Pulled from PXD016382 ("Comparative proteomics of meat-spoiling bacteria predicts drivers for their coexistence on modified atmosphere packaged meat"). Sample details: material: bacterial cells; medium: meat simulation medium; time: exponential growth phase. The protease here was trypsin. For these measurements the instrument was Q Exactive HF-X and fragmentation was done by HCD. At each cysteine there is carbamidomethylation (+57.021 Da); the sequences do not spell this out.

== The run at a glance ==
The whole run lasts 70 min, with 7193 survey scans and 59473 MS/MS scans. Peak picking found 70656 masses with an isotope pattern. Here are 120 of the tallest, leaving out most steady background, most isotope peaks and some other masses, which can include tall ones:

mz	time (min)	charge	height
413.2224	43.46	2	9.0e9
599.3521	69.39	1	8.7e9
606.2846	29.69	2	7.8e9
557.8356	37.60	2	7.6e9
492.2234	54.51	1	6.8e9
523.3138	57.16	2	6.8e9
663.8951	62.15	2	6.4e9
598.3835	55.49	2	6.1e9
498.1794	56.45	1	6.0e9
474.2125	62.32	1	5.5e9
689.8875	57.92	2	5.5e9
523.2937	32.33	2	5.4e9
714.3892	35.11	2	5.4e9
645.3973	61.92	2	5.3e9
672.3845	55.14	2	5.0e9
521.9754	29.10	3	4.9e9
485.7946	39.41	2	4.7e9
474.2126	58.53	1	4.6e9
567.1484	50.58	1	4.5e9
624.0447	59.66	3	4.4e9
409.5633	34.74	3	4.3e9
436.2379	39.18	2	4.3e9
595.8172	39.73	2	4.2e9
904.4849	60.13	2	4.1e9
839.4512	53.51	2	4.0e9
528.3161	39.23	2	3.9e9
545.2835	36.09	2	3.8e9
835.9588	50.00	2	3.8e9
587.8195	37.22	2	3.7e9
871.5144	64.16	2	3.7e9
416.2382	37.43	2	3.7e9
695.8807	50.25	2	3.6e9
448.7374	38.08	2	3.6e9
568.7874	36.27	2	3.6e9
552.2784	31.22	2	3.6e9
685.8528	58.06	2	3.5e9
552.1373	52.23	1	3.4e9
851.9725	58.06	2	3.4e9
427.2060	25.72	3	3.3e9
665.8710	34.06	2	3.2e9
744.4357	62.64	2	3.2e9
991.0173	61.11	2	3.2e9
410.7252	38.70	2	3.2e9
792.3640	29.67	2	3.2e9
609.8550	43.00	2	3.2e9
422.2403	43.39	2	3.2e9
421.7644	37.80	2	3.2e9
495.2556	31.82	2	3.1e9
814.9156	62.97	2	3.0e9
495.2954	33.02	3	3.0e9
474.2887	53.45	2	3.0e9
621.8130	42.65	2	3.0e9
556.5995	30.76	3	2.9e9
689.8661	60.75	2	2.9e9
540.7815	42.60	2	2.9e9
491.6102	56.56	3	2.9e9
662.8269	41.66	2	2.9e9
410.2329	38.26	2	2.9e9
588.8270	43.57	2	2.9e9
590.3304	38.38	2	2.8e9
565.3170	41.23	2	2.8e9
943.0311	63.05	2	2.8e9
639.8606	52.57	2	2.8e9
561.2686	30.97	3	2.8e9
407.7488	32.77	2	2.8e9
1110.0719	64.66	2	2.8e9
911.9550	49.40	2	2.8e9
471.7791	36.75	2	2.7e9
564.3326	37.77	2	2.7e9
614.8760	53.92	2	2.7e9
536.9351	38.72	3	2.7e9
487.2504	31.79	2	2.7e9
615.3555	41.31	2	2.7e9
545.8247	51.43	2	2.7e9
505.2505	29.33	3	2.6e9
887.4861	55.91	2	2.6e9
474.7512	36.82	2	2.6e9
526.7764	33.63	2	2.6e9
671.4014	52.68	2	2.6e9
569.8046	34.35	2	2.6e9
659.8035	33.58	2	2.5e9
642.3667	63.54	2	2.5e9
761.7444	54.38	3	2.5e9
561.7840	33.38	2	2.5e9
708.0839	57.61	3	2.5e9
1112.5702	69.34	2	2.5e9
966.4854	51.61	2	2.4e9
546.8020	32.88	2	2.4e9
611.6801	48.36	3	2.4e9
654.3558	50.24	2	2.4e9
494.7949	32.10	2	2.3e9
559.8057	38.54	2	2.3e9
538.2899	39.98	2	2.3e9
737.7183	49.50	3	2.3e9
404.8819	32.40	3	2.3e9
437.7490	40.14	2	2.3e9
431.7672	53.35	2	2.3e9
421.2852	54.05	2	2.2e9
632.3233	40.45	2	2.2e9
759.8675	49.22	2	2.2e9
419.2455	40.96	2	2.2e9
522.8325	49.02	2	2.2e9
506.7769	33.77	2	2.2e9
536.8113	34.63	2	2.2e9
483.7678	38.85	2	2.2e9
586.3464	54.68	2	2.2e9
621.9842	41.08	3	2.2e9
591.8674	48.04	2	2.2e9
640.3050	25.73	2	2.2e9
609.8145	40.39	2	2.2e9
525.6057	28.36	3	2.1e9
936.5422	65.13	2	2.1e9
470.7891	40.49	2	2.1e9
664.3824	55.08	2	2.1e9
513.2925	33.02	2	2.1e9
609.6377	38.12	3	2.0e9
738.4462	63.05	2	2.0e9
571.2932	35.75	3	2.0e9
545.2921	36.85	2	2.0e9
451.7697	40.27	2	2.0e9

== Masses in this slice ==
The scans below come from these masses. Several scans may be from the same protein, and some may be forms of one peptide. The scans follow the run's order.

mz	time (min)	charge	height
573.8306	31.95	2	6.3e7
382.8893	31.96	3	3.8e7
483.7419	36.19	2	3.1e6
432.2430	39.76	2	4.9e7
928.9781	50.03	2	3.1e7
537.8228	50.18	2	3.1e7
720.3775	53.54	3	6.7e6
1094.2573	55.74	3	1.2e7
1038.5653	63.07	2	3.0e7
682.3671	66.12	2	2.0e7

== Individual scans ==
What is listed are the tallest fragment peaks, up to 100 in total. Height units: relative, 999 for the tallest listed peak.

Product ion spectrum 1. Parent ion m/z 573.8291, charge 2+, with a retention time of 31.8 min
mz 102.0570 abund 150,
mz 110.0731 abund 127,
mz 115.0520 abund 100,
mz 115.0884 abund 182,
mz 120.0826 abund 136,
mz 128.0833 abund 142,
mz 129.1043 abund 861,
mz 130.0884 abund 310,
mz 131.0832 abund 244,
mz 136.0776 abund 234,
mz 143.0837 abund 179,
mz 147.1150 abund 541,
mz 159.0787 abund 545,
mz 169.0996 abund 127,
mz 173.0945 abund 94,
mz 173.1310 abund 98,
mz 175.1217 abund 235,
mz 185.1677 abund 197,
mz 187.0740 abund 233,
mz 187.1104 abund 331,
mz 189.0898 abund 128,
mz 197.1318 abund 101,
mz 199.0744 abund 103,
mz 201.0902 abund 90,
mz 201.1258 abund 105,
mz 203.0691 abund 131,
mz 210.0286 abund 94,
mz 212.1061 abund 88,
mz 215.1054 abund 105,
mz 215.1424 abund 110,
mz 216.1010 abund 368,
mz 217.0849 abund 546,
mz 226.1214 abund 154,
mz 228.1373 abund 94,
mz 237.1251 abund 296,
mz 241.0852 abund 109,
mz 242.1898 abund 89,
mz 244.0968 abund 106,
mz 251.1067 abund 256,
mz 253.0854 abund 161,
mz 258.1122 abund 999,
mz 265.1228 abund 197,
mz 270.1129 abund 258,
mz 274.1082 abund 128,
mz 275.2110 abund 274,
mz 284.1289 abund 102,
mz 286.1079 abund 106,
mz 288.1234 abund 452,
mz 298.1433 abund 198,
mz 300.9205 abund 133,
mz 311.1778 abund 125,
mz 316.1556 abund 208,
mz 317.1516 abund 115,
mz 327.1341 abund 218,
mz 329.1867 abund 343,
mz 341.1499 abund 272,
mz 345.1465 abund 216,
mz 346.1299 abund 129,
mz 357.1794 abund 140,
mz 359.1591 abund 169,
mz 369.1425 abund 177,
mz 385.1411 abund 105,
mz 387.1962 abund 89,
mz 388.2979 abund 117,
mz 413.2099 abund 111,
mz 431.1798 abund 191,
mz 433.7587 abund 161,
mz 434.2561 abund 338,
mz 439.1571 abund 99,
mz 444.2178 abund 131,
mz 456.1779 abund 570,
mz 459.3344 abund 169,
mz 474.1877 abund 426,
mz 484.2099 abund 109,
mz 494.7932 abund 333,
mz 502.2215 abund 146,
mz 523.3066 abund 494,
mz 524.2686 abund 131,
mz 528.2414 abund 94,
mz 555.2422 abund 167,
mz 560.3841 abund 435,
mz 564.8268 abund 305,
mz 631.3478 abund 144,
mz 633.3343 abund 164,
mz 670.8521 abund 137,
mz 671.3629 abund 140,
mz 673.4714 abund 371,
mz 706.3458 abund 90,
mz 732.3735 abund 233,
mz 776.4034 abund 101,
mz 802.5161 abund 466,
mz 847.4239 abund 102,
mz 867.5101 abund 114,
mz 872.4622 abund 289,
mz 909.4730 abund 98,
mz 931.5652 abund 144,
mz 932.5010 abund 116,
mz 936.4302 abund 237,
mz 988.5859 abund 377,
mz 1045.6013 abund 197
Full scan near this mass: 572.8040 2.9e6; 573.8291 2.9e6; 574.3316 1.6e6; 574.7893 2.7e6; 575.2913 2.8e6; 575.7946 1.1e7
Marked peaks: y1 at 147.1150, y2 at 275.2110, y3 at 388.2979, y4 at 459.3344, y5 at 560.3841, y6 at 673.4714, y7 at 802.5161, y8 at 931.5652, y9 at 988.5859, y9²⁺ at 494.7932, y10 at 1045.6013, y10²⁺ at 523.3066, b2 at 159.0787, b3 at 216.1010, b4 at 345.1465, b5 at 474.1877, y1-H2O at 129.1043, y1-NH3 at 130.0884, b4-H2O at 327.1341, b5-H2O at 456.1779, a2 at 131.0832, a4 at 317.1516, p-H2O²⁺ at 564.8268, int GGE at 244.0968, imm E at 102.0570
Interpretation: TGGEELTALKK
Estimated confidence: very strong

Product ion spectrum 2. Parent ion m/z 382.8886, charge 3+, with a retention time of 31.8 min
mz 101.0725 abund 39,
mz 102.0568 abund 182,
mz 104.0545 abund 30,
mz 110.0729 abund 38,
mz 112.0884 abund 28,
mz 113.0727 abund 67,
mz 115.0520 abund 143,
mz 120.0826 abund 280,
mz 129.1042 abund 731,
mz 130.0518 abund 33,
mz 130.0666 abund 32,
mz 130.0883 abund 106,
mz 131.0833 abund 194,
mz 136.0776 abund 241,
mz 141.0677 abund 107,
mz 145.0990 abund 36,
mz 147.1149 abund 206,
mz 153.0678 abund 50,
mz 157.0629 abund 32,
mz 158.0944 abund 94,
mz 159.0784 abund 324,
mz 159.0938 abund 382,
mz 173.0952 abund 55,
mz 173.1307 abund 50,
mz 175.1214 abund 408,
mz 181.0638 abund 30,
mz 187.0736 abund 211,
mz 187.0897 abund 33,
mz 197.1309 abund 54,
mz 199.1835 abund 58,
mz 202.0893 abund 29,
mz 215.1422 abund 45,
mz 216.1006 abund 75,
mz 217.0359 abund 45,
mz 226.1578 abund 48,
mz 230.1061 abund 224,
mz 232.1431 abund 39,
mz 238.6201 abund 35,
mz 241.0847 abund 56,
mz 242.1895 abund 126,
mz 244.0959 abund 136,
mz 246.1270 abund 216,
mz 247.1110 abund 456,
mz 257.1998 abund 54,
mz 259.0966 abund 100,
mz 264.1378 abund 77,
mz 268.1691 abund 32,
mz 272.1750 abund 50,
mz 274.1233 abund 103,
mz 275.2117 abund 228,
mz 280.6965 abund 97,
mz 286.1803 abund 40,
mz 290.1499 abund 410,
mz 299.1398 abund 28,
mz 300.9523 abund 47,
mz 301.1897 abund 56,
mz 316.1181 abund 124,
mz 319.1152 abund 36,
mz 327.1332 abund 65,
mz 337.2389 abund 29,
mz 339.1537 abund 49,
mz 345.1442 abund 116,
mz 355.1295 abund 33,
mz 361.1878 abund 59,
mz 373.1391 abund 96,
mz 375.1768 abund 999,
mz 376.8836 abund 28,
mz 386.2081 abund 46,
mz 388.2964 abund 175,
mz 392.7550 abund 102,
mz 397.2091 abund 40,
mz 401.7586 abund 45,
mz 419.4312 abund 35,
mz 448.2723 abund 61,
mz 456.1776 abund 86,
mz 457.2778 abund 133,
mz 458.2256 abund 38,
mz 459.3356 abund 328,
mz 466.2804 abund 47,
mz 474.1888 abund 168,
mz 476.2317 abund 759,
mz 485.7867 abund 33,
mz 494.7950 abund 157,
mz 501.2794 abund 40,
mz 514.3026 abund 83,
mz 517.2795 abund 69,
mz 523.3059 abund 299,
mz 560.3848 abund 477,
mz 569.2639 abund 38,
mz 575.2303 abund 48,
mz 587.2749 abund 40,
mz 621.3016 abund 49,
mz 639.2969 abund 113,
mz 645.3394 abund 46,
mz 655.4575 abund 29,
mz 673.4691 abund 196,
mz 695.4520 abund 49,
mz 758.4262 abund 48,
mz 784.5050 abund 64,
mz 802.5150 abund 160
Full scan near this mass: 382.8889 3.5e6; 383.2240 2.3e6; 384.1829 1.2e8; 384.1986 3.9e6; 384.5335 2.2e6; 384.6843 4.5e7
The same neutral mass as scan 1, in a different charge state and at about the same time. Shared peaks include that scan's y2, y3, y4, y5, y6, y7, y9²⁺ and y10²⁺.
Marked peaks: y1 at 147.1149, y2 at 275.2117, y3 at 388.2964, y4 at 459.3356, y5 at 560.3848, y5²⁺ at 280.6965, y6 at 673.4691, y6²⁺ at 337.2389, y7 at 802.5150, y7²⁺ at 401.7586, y8²⁺ at 466.2804, y9²⁺ at 494.7950, y10²⁺ at 523.3059, b2 at 159.0784, b3 at 216.1006, b4 at 345.1442, b5 at 474.1888, b6 at 587.2749, y1-H2O at 129.1042, y1-NH3 at 130.0883, y2-H2O at 257.1998, y6-H2O at 655.4575, y7-H2O at 784.5050, y7-H2O²⁺ at 392.7550, y8-H2O²⁺ at 457.2778, y9-H2O²⁺ at 485.7867, y10-H2O²⁺ at 514.3026, b2-H2O at 141.0677, b4-H2O at 327.1332, b5-H2O at 456.1776, b6-H2O at 569.2639, a2 at 131.0833, p-H2O³⁺ at 376.8836, int GGE at 244.0959, int LTA-H2O at 268.1691, int LTA at 286.1803, int GEE at 316.1181, int GGEE at 373.1391, imm E at 102.0568
Interpretation: TGGEELTALKK
Estimated confidence: very strong

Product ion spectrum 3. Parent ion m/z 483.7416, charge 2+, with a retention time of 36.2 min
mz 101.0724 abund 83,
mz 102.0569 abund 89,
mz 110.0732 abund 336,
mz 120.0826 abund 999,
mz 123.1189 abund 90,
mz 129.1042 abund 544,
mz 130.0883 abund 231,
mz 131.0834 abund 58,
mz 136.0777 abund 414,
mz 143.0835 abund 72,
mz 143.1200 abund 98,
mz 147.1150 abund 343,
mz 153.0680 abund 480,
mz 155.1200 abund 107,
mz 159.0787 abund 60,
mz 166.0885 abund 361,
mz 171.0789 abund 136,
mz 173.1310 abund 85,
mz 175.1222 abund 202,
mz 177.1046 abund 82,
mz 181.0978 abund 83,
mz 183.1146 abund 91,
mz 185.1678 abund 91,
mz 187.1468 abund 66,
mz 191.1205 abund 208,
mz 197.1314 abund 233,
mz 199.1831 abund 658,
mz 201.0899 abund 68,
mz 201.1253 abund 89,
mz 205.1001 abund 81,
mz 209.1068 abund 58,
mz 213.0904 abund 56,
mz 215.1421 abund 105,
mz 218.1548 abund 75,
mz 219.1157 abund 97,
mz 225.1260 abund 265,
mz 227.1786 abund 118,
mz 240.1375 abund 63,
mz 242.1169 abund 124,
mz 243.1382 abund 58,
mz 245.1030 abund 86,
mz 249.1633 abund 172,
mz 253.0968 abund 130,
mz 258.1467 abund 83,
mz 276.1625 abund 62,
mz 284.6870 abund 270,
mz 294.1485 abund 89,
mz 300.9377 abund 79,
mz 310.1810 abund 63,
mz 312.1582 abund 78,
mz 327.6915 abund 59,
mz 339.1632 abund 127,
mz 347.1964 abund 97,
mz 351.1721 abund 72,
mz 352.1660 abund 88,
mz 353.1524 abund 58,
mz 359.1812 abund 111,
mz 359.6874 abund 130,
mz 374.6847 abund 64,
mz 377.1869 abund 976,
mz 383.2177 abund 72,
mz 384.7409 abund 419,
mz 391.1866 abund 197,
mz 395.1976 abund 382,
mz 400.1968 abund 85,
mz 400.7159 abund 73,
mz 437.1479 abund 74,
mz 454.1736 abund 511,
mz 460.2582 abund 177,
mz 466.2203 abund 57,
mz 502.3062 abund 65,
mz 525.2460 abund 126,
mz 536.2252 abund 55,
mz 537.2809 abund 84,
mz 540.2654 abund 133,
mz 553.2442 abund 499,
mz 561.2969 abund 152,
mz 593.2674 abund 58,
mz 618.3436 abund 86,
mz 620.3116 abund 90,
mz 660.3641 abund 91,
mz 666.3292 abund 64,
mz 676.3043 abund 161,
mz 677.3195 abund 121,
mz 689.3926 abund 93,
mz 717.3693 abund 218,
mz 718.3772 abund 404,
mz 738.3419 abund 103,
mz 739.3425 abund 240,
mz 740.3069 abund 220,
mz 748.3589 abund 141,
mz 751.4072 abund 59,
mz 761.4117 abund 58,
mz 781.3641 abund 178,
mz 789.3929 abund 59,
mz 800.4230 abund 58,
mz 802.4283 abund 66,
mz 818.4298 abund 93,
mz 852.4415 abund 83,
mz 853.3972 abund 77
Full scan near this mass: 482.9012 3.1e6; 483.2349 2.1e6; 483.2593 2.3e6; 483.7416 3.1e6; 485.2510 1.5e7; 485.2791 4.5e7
Marked peaks: y1 at 147.1150, y2 at 294.1485, y4 at 537.2809, y5 at 666.3292, y6 at 781.3641, y6²⁺ at 391.1866, y1-H2O at 129.1042, y1-NH3 at 130.0883, y6-CH4SO²⁺ at 359.1812, imm E at 102.0569
Interpretation: KGDERSM[Oxidation]K
Estimated confidence: weak
Could also be: IIM[Oxidation]MDAEK (very weak)
More than one sequence is compatible with the scan.

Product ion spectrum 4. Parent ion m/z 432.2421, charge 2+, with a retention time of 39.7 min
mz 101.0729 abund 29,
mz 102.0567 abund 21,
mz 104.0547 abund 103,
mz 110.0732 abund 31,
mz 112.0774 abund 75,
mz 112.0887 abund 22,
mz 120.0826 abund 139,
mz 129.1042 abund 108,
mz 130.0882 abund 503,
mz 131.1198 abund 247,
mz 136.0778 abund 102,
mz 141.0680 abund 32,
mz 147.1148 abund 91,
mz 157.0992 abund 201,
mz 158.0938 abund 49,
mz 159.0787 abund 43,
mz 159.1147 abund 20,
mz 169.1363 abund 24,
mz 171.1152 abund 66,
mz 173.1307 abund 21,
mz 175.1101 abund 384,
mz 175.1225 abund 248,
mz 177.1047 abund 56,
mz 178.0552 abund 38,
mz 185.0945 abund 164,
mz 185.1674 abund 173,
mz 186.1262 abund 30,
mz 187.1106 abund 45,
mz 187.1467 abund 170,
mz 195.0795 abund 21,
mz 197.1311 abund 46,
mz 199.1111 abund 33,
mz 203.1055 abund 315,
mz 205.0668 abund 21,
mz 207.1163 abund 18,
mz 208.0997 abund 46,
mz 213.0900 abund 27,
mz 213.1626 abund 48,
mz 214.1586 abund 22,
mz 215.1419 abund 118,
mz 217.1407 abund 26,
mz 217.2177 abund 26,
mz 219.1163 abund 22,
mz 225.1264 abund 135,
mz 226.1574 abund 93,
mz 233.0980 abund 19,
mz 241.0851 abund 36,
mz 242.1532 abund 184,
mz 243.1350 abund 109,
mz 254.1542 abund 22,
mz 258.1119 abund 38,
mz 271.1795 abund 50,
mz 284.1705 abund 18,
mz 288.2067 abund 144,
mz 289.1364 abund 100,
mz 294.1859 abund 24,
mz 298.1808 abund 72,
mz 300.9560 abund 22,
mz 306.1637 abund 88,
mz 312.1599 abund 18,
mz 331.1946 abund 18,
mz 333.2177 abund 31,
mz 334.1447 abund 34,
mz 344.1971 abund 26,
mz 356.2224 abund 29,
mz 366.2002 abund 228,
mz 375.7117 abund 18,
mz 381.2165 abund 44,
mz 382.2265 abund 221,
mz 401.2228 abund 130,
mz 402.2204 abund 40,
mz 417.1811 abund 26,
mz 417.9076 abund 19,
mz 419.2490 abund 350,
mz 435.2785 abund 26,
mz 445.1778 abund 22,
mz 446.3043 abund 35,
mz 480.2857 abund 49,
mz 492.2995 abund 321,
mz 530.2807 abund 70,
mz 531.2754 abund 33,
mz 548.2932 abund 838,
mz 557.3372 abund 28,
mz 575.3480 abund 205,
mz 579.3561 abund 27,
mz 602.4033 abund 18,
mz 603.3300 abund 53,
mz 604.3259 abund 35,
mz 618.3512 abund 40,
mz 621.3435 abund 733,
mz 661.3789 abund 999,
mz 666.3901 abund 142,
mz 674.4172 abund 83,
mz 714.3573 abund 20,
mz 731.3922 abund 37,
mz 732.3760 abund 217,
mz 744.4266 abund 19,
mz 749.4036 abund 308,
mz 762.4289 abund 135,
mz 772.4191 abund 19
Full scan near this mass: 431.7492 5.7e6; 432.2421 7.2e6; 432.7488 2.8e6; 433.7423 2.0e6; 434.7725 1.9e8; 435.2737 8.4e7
Marked peaks: y1 at 175.1225, y2 at 306.1637, y3 at 419.2490, y4 at 548.2932, y5 at 661.3789, y5²⁺ at 331.1946, y6 at 762.4289, b2 at 203.1055, y1-NH3 at 158.0938, y2-NH3 at 289.1364, y3-NH3 at 402.2204, y4-H2O at 530.2807, b2-H2O at 185.0945, b3-H2O at 298.1808, a2 at 175.1101, int IEI at 356.2224, imm E at 102.0567, imm M at 104.0547, imm R-NH3 at 112.0887
Interpretation: TTIEIMR
Estimated confidence: strong
Could also be: TTLEIMR (very weak)
The I/L forms fit the peaks equally well.
Further peaks fit a co-eluting peptide: IQEGFLR (2+, m/z 431.75): b2 at 242.1532, y2 at 288.2067, y3 at 435.2785, y4 at 492.2995, y5 at 621.3435, y6 at 749.4036

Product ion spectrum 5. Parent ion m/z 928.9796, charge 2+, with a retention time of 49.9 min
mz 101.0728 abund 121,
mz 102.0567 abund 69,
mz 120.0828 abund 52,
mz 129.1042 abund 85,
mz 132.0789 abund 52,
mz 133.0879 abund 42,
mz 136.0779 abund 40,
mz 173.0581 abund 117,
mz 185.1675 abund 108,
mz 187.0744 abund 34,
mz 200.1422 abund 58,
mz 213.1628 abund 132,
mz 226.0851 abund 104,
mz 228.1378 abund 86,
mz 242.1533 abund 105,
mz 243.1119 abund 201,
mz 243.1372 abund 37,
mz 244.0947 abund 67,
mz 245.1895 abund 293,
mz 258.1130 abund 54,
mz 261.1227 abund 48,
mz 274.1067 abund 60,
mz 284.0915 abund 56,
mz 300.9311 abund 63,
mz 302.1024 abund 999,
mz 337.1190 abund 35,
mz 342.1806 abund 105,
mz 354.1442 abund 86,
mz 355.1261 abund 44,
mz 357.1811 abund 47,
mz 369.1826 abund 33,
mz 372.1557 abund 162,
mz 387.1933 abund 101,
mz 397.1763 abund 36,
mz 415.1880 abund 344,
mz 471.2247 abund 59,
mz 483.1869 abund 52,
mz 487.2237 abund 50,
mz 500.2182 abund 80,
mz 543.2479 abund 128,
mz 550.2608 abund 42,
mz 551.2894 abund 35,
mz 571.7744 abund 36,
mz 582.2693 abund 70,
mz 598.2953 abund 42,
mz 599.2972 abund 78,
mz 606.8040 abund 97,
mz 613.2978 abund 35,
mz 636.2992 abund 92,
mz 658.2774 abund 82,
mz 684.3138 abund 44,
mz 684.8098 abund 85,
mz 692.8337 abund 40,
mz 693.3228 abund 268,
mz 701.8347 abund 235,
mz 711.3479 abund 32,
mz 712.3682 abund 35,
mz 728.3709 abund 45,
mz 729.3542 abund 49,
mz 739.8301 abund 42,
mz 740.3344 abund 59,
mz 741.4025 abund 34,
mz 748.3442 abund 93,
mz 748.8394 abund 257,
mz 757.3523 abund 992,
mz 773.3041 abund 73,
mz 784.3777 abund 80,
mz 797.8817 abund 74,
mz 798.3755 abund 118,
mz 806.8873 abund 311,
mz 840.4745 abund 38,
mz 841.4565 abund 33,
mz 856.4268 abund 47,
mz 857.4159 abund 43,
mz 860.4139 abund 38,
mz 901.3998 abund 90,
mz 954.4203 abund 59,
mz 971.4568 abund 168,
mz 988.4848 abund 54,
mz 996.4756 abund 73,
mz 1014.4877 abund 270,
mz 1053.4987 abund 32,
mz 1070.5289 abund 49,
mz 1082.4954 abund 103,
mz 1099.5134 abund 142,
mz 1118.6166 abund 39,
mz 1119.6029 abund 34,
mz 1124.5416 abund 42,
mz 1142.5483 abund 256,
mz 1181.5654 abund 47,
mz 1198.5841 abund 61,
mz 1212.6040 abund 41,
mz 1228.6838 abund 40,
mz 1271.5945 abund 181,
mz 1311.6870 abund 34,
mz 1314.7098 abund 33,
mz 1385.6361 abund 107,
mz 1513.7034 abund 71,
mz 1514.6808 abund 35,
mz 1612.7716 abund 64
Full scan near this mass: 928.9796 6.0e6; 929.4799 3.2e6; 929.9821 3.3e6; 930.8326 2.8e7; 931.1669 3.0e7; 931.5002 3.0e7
Marked peaks: y2 at 245.1895, y11 at 1314.7098, b2 at 173.0581, b3 at 302.1024, b4 at 415.1880, b5 at 543.2479, b6 at 658.2774, b7 at 773.3041, b8 at 901.3998, b9 at 1014.4877, b10 at 1142.5483, b10²⁺ at 571.7744, b11 at 1271.5945, b11²⁺ at 636.2992, b12 at 1385.6361, b12²⁺ at 693.3228, b13 at 1513.7034, b13²⁺ at 757.3523, b14 at 1612.7716, b14²⁺ at 806.8873, b3-H2O at 284.0915, b4-H2O at 397.1763, b9-H2O at 996.4756, b10-H2O at 1124.5416, b12-H2O²⁺ at 684.3138, b12-NH3²⁺ at 684.8098, b13-H2O²⁺ at 748.3442, b13-NH3²⁺ at 748.8394, b14-H2O²⁺ at 797.8817, b14-NH3²⁺ at 798.3755, a3 at 274.1067, a4 at 387.1933, int VI-CO at 185.1675, int GE at 187.0744, int QV-CO at 200.1422, int VI at 213.1628, int QV at 228.1378, int IQ at 242.1533, int NQ at 243.1119, int EI at 243.1372, int QD at 244.0947, int QE at 258.1130, int NQV at 342.1806, int QEN-H2O at 354.1442, int IQD at 357.1811, int QEN at 372.1557, int ENQV at 471.2247, int QDDK at 487.2237, int QENQ at 500.2182, imm Q at 101.0728, imm E at 102.0567
Interpretation: DGEIQDDKIQENQVIL
Estimated confidence: very strong

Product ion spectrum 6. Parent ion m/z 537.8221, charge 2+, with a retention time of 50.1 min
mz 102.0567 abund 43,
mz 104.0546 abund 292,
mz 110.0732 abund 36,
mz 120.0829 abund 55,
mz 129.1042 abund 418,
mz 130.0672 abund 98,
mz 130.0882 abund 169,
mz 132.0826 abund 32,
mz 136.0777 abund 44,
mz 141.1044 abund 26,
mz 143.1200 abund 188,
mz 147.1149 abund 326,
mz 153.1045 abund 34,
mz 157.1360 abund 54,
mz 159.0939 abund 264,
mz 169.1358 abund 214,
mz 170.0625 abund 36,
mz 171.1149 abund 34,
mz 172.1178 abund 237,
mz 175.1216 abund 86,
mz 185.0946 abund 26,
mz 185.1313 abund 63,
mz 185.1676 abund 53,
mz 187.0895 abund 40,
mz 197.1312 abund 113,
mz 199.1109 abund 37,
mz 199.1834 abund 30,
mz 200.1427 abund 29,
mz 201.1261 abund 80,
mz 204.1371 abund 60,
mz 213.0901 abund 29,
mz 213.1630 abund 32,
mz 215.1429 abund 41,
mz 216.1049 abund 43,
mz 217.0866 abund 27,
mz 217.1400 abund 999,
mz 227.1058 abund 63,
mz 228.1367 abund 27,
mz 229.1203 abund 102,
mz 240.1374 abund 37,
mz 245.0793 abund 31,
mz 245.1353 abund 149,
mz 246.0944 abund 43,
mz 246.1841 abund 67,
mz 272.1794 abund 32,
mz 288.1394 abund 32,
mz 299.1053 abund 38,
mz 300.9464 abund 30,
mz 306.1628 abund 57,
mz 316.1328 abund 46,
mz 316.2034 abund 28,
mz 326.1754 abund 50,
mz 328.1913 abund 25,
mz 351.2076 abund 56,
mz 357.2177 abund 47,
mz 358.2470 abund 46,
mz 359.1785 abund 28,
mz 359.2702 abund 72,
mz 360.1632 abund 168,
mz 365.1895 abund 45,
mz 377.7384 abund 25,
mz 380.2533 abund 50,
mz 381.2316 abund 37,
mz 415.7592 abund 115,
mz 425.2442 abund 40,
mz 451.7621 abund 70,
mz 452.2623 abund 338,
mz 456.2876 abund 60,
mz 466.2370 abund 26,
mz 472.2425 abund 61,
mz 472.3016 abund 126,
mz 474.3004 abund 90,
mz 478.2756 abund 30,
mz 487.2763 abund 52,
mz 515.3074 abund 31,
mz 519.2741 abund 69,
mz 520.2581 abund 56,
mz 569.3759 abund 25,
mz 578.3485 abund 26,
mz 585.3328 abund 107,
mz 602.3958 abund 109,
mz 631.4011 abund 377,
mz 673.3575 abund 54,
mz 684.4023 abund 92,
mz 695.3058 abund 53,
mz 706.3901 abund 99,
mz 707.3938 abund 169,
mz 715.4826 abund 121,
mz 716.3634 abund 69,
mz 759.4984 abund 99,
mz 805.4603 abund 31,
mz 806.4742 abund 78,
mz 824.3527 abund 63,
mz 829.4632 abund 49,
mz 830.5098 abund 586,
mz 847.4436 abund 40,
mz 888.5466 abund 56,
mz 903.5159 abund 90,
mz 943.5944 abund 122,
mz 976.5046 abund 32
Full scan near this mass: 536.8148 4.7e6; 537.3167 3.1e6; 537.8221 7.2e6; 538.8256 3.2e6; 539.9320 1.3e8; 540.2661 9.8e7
Marked peaks: y1 at 147.1149, y2 at 246.1841, y3 at 359.2702, y4 at 474.3004, y5 at 602.3958, y6 at 715.4826, y6²⁺ at 358.2470, y7 at 830.5098, y7²⁺ at 415.7592, y8 at 943.5944, y8²⁺ at 472.3016, b2 at 245.1353, b3 at 360.1632, b7 at 829.4632, y1-H2O at 129.1042, y1-NH3 at 130.0882, y4-H2O at 456.2876, a2 at 217.1400, int DIV at 328.1913, int DLK at 357.2177, imm M at 104.0546
Interpretation: MIDLKDIVK
Estimated confidence: very strong
Further peaks fit a co-eluting peptide: GIPVEVISMK (2+, m/z 536.81): b2 at 171.1149, y3 at 365.1895, y4 at 478.2756, y6 at 706.3901, y7 at 805.4603

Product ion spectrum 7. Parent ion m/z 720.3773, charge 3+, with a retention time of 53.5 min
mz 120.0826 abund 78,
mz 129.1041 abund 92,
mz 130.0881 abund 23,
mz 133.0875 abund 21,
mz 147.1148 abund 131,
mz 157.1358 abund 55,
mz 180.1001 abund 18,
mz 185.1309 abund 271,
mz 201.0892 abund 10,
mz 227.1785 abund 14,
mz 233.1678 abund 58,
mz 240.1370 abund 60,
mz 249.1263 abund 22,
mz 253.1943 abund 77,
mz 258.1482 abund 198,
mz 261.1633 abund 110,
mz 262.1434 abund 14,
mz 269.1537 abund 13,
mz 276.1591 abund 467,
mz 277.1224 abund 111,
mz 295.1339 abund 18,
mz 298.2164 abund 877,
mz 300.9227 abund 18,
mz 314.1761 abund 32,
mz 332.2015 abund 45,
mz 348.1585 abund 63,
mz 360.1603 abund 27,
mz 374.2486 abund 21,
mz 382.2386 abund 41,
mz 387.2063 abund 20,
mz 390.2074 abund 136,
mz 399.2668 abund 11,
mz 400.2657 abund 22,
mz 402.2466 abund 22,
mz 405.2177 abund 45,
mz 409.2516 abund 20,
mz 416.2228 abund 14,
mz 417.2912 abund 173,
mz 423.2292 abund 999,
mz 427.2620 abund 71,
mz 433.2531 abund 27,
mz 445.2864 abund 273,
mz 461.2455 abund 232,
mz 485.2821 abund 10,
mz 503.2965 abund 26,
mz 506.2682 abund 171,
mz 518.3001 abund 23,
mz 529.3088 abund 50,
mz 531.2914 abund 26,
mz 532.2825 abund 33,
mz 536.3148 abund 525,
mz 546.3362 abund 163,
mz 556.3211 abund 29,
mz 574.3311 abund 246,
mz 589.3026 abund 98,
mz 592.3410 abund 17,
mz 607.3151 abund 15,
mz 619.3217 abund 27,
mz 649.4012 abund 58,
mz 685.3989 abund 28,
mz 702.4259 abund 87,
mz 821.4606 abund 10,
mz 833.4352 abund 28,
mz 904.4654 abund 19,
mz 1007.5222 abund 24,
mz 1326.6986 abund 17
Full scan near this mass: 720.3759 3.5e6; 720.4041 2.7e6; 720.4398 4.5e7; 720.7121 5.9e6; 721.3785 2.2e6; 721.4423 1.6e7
Marked peaks: y1 at 147.1148, y6 at 532.2825, y7 at 589.3026, y9 at 833.4352, y10 at 904.4654, b7 at 821.4606, b9 at 1007.5222, b12 at 1326.6986, y1-H2O at 129.1041, y1-NH3 at 130.0881, b4-H2O at 433.2531, b11-H2O²⁺ at 619.3217, imm F at 120.0826
Interpretation: ISLHIQEGEFTAIMGPSGSGK
Estimated confidence: strong

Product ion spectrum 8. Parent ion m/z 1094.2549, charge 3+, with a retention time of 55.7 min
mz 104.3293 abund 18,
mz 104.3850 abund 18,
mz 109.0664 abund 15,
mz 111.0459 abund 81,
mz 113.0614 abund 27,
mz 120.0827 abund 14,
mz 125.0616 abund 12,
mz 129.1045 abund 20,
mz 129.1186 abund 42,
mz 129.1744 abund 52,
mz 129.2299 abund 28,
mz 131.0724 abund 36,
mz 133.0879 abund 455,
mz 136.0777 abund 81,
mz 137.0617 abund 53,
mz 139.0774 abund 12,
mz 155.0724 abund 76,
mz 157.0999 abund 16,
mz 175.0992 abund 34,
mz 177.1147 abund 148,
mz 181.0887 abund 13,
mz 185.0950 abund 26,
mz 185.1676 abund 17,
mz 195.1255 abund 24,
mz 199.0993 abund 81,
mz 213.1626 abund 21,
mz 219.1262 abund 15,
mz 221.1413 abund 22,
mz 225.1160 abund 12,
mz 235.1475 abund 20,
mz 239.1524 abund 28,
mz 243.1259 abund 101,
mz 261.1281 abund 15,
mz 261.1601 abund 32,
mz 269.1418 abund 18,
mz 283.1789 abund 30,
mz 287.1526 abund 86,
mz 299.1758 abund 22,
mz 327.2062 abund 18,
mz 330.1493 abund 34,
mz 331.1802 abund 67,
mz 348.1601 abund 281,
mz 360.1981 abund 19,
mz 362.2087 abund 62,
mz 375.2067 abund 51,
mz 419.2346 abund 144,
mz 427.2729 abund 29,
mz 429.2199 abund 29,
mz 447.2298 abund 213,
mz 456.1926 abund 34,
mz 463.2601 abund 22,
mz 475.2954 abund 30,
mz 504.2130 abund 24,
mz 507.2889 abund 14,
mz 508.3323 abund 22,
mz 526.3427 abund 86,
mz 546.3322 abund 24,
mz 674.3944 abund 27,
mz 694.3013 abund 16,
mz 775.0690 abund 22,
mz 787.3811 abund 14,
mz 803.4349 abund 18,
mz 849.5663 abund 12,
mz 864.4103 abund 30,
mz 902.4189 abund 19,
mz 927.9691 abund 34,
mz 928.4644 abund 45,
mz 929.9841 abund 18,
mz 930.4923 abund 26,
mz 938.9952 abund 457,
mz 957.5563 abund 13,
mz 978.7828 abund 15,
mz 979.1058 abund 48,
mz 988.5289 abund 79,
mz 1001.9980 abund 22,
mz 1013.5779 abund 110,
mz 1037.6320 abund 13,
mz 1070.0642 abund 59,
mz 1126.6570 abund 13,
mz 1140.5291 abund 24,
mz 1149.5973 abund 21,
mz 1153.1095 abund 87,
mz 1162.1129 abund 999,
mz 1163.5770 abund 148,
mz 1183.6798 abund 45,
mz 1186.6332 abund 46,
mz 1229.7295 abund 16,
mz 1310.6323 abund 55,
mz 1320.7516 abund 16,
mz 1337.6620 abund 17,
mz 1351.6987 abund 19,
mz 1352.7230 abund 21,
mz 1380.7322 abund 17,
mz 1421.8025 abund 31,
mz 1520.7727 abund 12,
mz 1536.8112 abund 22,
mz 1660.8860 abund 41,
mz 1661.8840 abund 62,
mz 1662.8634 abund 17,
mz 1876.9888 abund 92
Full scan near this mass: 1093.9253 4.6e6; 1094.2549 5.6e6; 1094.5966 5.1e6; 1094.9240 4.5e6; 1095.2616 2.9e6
Marked peaks: none made
Interpretation: unidentified

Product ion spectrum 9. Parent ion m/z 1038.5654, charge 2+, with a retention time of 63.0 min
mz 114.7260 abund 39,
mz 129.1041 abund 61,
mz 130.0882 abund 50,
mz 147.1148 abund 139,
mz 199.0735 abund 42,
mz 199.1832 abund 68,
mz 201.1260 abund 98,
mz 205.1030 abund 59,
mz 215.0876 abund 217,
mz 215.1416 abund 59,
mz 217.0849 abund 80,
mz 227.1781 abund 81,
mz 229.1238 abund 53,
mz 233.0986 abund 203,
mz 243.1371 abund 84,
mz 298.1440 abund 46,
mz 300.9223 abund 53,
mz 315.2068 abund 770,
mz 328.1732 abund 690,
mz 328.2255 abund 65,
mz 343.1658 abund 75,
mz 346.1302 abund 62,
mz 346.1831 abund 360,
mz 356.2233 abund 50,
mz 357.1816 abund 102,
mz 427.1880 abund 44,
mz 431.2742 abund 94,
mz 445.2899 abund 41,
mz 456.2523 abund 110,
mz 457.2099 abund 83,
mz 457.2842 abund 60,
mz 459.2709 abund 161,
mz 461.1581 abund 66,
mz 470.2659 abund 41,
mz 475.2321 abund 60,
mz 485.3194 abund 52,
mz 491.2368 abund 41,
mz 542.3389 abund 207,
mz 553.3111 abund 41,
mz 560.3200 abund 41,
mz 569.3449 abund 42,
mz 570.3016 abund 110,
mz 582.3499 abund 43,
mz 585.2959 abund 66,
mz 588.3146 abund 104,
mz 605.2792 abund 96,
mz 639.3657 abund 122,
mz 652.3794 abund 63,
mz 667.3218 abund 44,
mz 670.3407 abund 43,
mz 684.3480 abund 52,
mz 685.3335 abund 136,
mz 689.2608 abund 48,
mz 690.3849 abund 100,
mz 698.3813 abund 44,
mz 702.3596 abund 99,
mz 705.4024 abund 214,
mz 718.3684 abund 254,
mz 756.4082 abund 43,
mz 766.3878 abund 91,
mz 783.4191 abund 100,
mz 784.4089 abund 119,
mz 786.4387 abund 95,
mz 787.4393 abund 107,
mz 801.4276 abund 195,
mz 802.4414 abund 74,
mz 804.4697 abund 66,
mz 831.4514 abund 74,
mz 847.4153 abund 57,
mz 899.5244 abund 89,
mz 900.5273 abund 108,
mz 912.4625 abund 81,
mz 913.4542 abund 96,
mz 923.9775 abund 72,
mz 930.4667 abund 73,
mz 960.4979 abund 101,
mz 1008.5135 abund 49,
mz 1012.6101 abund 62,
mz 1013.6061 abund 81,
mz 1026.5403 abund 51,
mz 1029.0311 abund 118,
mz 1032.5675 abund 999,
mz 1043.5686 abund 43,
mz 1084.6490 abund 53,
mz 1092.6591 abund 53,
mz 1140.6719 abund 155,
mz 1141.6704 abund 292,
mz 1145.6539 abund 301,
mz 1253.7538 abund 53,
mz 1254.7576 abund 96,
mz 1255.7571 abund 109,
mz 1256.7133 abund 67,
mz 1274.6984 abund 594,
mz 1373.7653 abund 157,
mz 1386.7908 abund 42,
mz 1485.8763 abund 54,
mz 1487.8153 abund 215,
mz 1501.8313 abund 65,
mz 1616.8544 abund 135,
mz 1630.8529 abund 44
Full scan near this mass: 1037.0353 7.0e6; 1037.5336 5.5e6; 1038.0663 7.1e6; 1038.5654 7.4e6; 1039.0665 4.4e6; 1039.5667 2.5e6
Marked peaks: y1 at 147.1148, y3 at 315.2068, y5 at 485.3194, y6 at 542.3389, y7 at 705.4024, y8 at 804.4697, y10 at 1032.5675, y11 at 1145.6539, y12 at 1274.6984, y13 at 1373.7653, y14 at 1487.8153, y15 at 1616.8544, b2 at 233.0986, b3 at 346.1831, b4 at 459.2709, b5 at 588.3146, b6 at 702.3596, b7 at 801.4276, b8 at 930.4667, y1-H2O at 129.1041, y1-NH3 at 130.0882, y2-NH3 at 201.1260, y8-NH3 at 787.4393, b2-H2O at 215.0876, b3-H2O at 328.1732, b5-H2O at 570.3016, b6-H2O at 684.3480, b6-NH3 at 685.3335, b7-H2O at 783.4191, b7-NH3 at 784.4089, b8-H2O at 912.4625, b8-NH3 at 913.4542, b9-NH3 at 1026.5403, a2 at 205.1030, a4 at 431.2742, a5 at 560.3200, int IL-CO at 199.1832, int TI at 215.1416, int IL at 227.1781, int LE at 243.1371, int TIL at 328.2255, int ENV at 343.1658, int ILE at 356.2233, int LEN at 357.1816, int LENV at 456.2523, int ILEN at 470.2659, int PMVY at 491.2368, int PMVYGG at 605.2792
Interpretation: MTILENVELPMVYGGIPAK selected as M+1
Estimated confidence: very strong

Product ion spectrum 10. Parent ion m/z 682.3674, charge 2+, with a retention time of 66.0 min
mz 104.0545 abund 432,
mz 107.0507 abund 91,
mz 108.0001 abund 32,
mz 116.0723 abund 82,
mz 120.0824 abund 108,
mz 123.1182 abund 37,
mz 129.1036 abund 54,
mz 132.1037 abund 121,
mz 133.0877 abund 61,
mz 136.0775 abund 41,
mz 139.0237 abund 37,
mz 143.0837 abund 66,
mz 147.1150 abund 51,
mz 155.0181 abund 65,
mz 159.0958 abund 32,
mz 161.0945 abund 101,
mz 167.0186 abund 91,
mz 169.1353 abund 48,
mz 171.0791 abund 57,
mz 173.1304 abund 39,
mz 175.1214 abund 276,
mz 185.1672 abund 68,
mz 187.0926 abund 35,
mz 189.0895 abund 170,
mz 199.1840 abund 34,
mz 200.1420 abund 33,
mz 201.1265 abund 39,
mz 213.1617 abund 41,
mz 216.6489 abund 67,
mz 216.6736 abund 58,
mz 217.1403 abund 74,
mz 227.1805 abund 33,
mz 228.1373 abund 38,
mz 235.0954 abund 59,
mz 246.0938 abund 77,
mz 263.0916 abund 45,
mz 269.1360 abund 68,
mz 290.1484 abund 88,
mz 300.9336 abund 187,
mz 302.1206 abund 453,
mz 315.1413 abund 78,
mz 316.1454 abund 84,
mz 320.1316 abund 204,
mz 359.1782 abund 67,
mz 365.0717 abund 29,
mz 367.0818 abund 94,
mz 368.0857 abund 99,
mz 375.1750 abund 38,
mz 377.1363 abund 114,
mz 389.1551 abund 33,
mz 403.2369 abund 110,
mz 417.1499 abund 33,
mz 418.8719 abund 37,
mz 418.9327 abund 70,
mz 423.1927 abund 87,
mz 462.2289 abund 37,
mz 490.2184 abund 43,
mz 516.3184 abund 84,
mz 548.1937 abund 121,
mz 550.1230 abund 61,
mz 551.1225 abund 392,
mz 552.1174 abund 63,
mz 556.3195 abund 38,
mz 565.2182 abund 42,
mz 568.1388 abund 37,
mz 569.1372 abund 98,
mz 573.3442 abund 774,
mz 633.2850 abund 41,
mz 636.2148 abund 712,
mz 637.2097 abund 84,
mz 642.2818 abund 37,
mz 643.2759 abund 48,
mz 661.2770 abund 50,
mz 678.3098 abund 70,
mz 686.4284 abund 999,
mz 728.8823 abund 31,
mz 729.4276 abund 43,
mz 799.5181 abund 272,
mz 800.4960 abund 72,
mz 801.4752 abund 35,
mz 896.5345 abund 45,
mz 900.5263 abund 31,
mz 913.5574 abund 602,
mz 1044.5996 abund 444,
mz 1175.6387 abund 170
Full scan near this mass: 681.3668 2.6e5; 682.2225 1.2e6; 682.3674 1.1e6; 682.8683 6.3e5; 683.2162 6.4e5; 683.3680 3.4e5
Marked peaks: y1 at 175.1214, y2 at 290.1484, y3 at 403.2369, y4 at 516.3184, y5 at 573.3442, y6 at 686.4284, y7 at 799.5181, y8 at 913.5574, y9 at 1044.5996, y10 at 1175.6387, b2 at 189.0895, b3 at 320.1316, b5 at 565.2182, b6 at 678.3098, y5-NH3 at 556.3195, y8-NH3 at 896.5345, b2-H2O at 171.0791, b3-H2O at 302.1206, b5-NH3 at 548.1937, b6-NH3 at 661.2770, a2 at 161.0945, int IL-CO at 199.1840, int NI-CO at 200.1420, int IL at 227.1805, int NI at 228.1373, int MM-CO at 235.0954, int MN at 246.0938, int MM at 263.0916, int MNI at 359.1782, int MMN at 377.1363, int MMNI at 490.2184, imm M at 104.0545
Interpretation: STMMNILGLLDR
Estimated confidence: very strong

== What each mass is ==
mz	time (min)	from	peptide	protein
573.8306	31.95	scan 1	TGGEELTALKK	ABC transporter ATP-binding protein (A0A4R9CIH6)
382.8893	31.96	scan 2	TGGEELTALKK	ABC transporter ATP-binding protein (A0A4R9CIH6)
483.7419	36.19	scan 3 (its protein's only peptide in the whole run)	KGDERSM[Oxidation]K (only a guess)	Phage major capsid protein (A0AAW9K7G1), if the peptide is right (rests on one peptide)
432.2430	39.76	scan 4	TTIEIMR	ABC transporter ATP-binding protein (A0A4R9CIH6)
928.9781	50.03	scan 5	DGEIQDDKIQENQVIL	ABC transporter ATP-binding protein (A0A4R9CIH6)
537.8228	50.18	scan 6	MIDLKDIVK	ABC transporter ATP-binding protein (A0A4R9CIH6)
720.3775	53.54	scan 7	ISLHIQEGEFTAIMGPSGSGK	ABC transporter ATP-binding protein (A0A4R9CIH6)
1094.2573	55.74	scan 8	no label	-
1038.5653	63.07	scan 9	MTILENVELPMVYGGIPAK selected as M+1	ABC transporter ATP-binding protein (A0A4R9CIH6)
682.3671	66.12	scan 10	STMMNILGLLDR	ABC transporter ATP-binding protein (A0A4R9CIH6)

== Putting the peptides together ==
- Scans 1, 2, 4, 5, 6, 7, 9 and 10: 7 peptides of ABC transporter ATP-binding protein (CKN69_05955, A0A4R9CIH6). These scans cover residues 1-9, 13-56, 98-116, 176-182 and 215-230 of its 230 residues.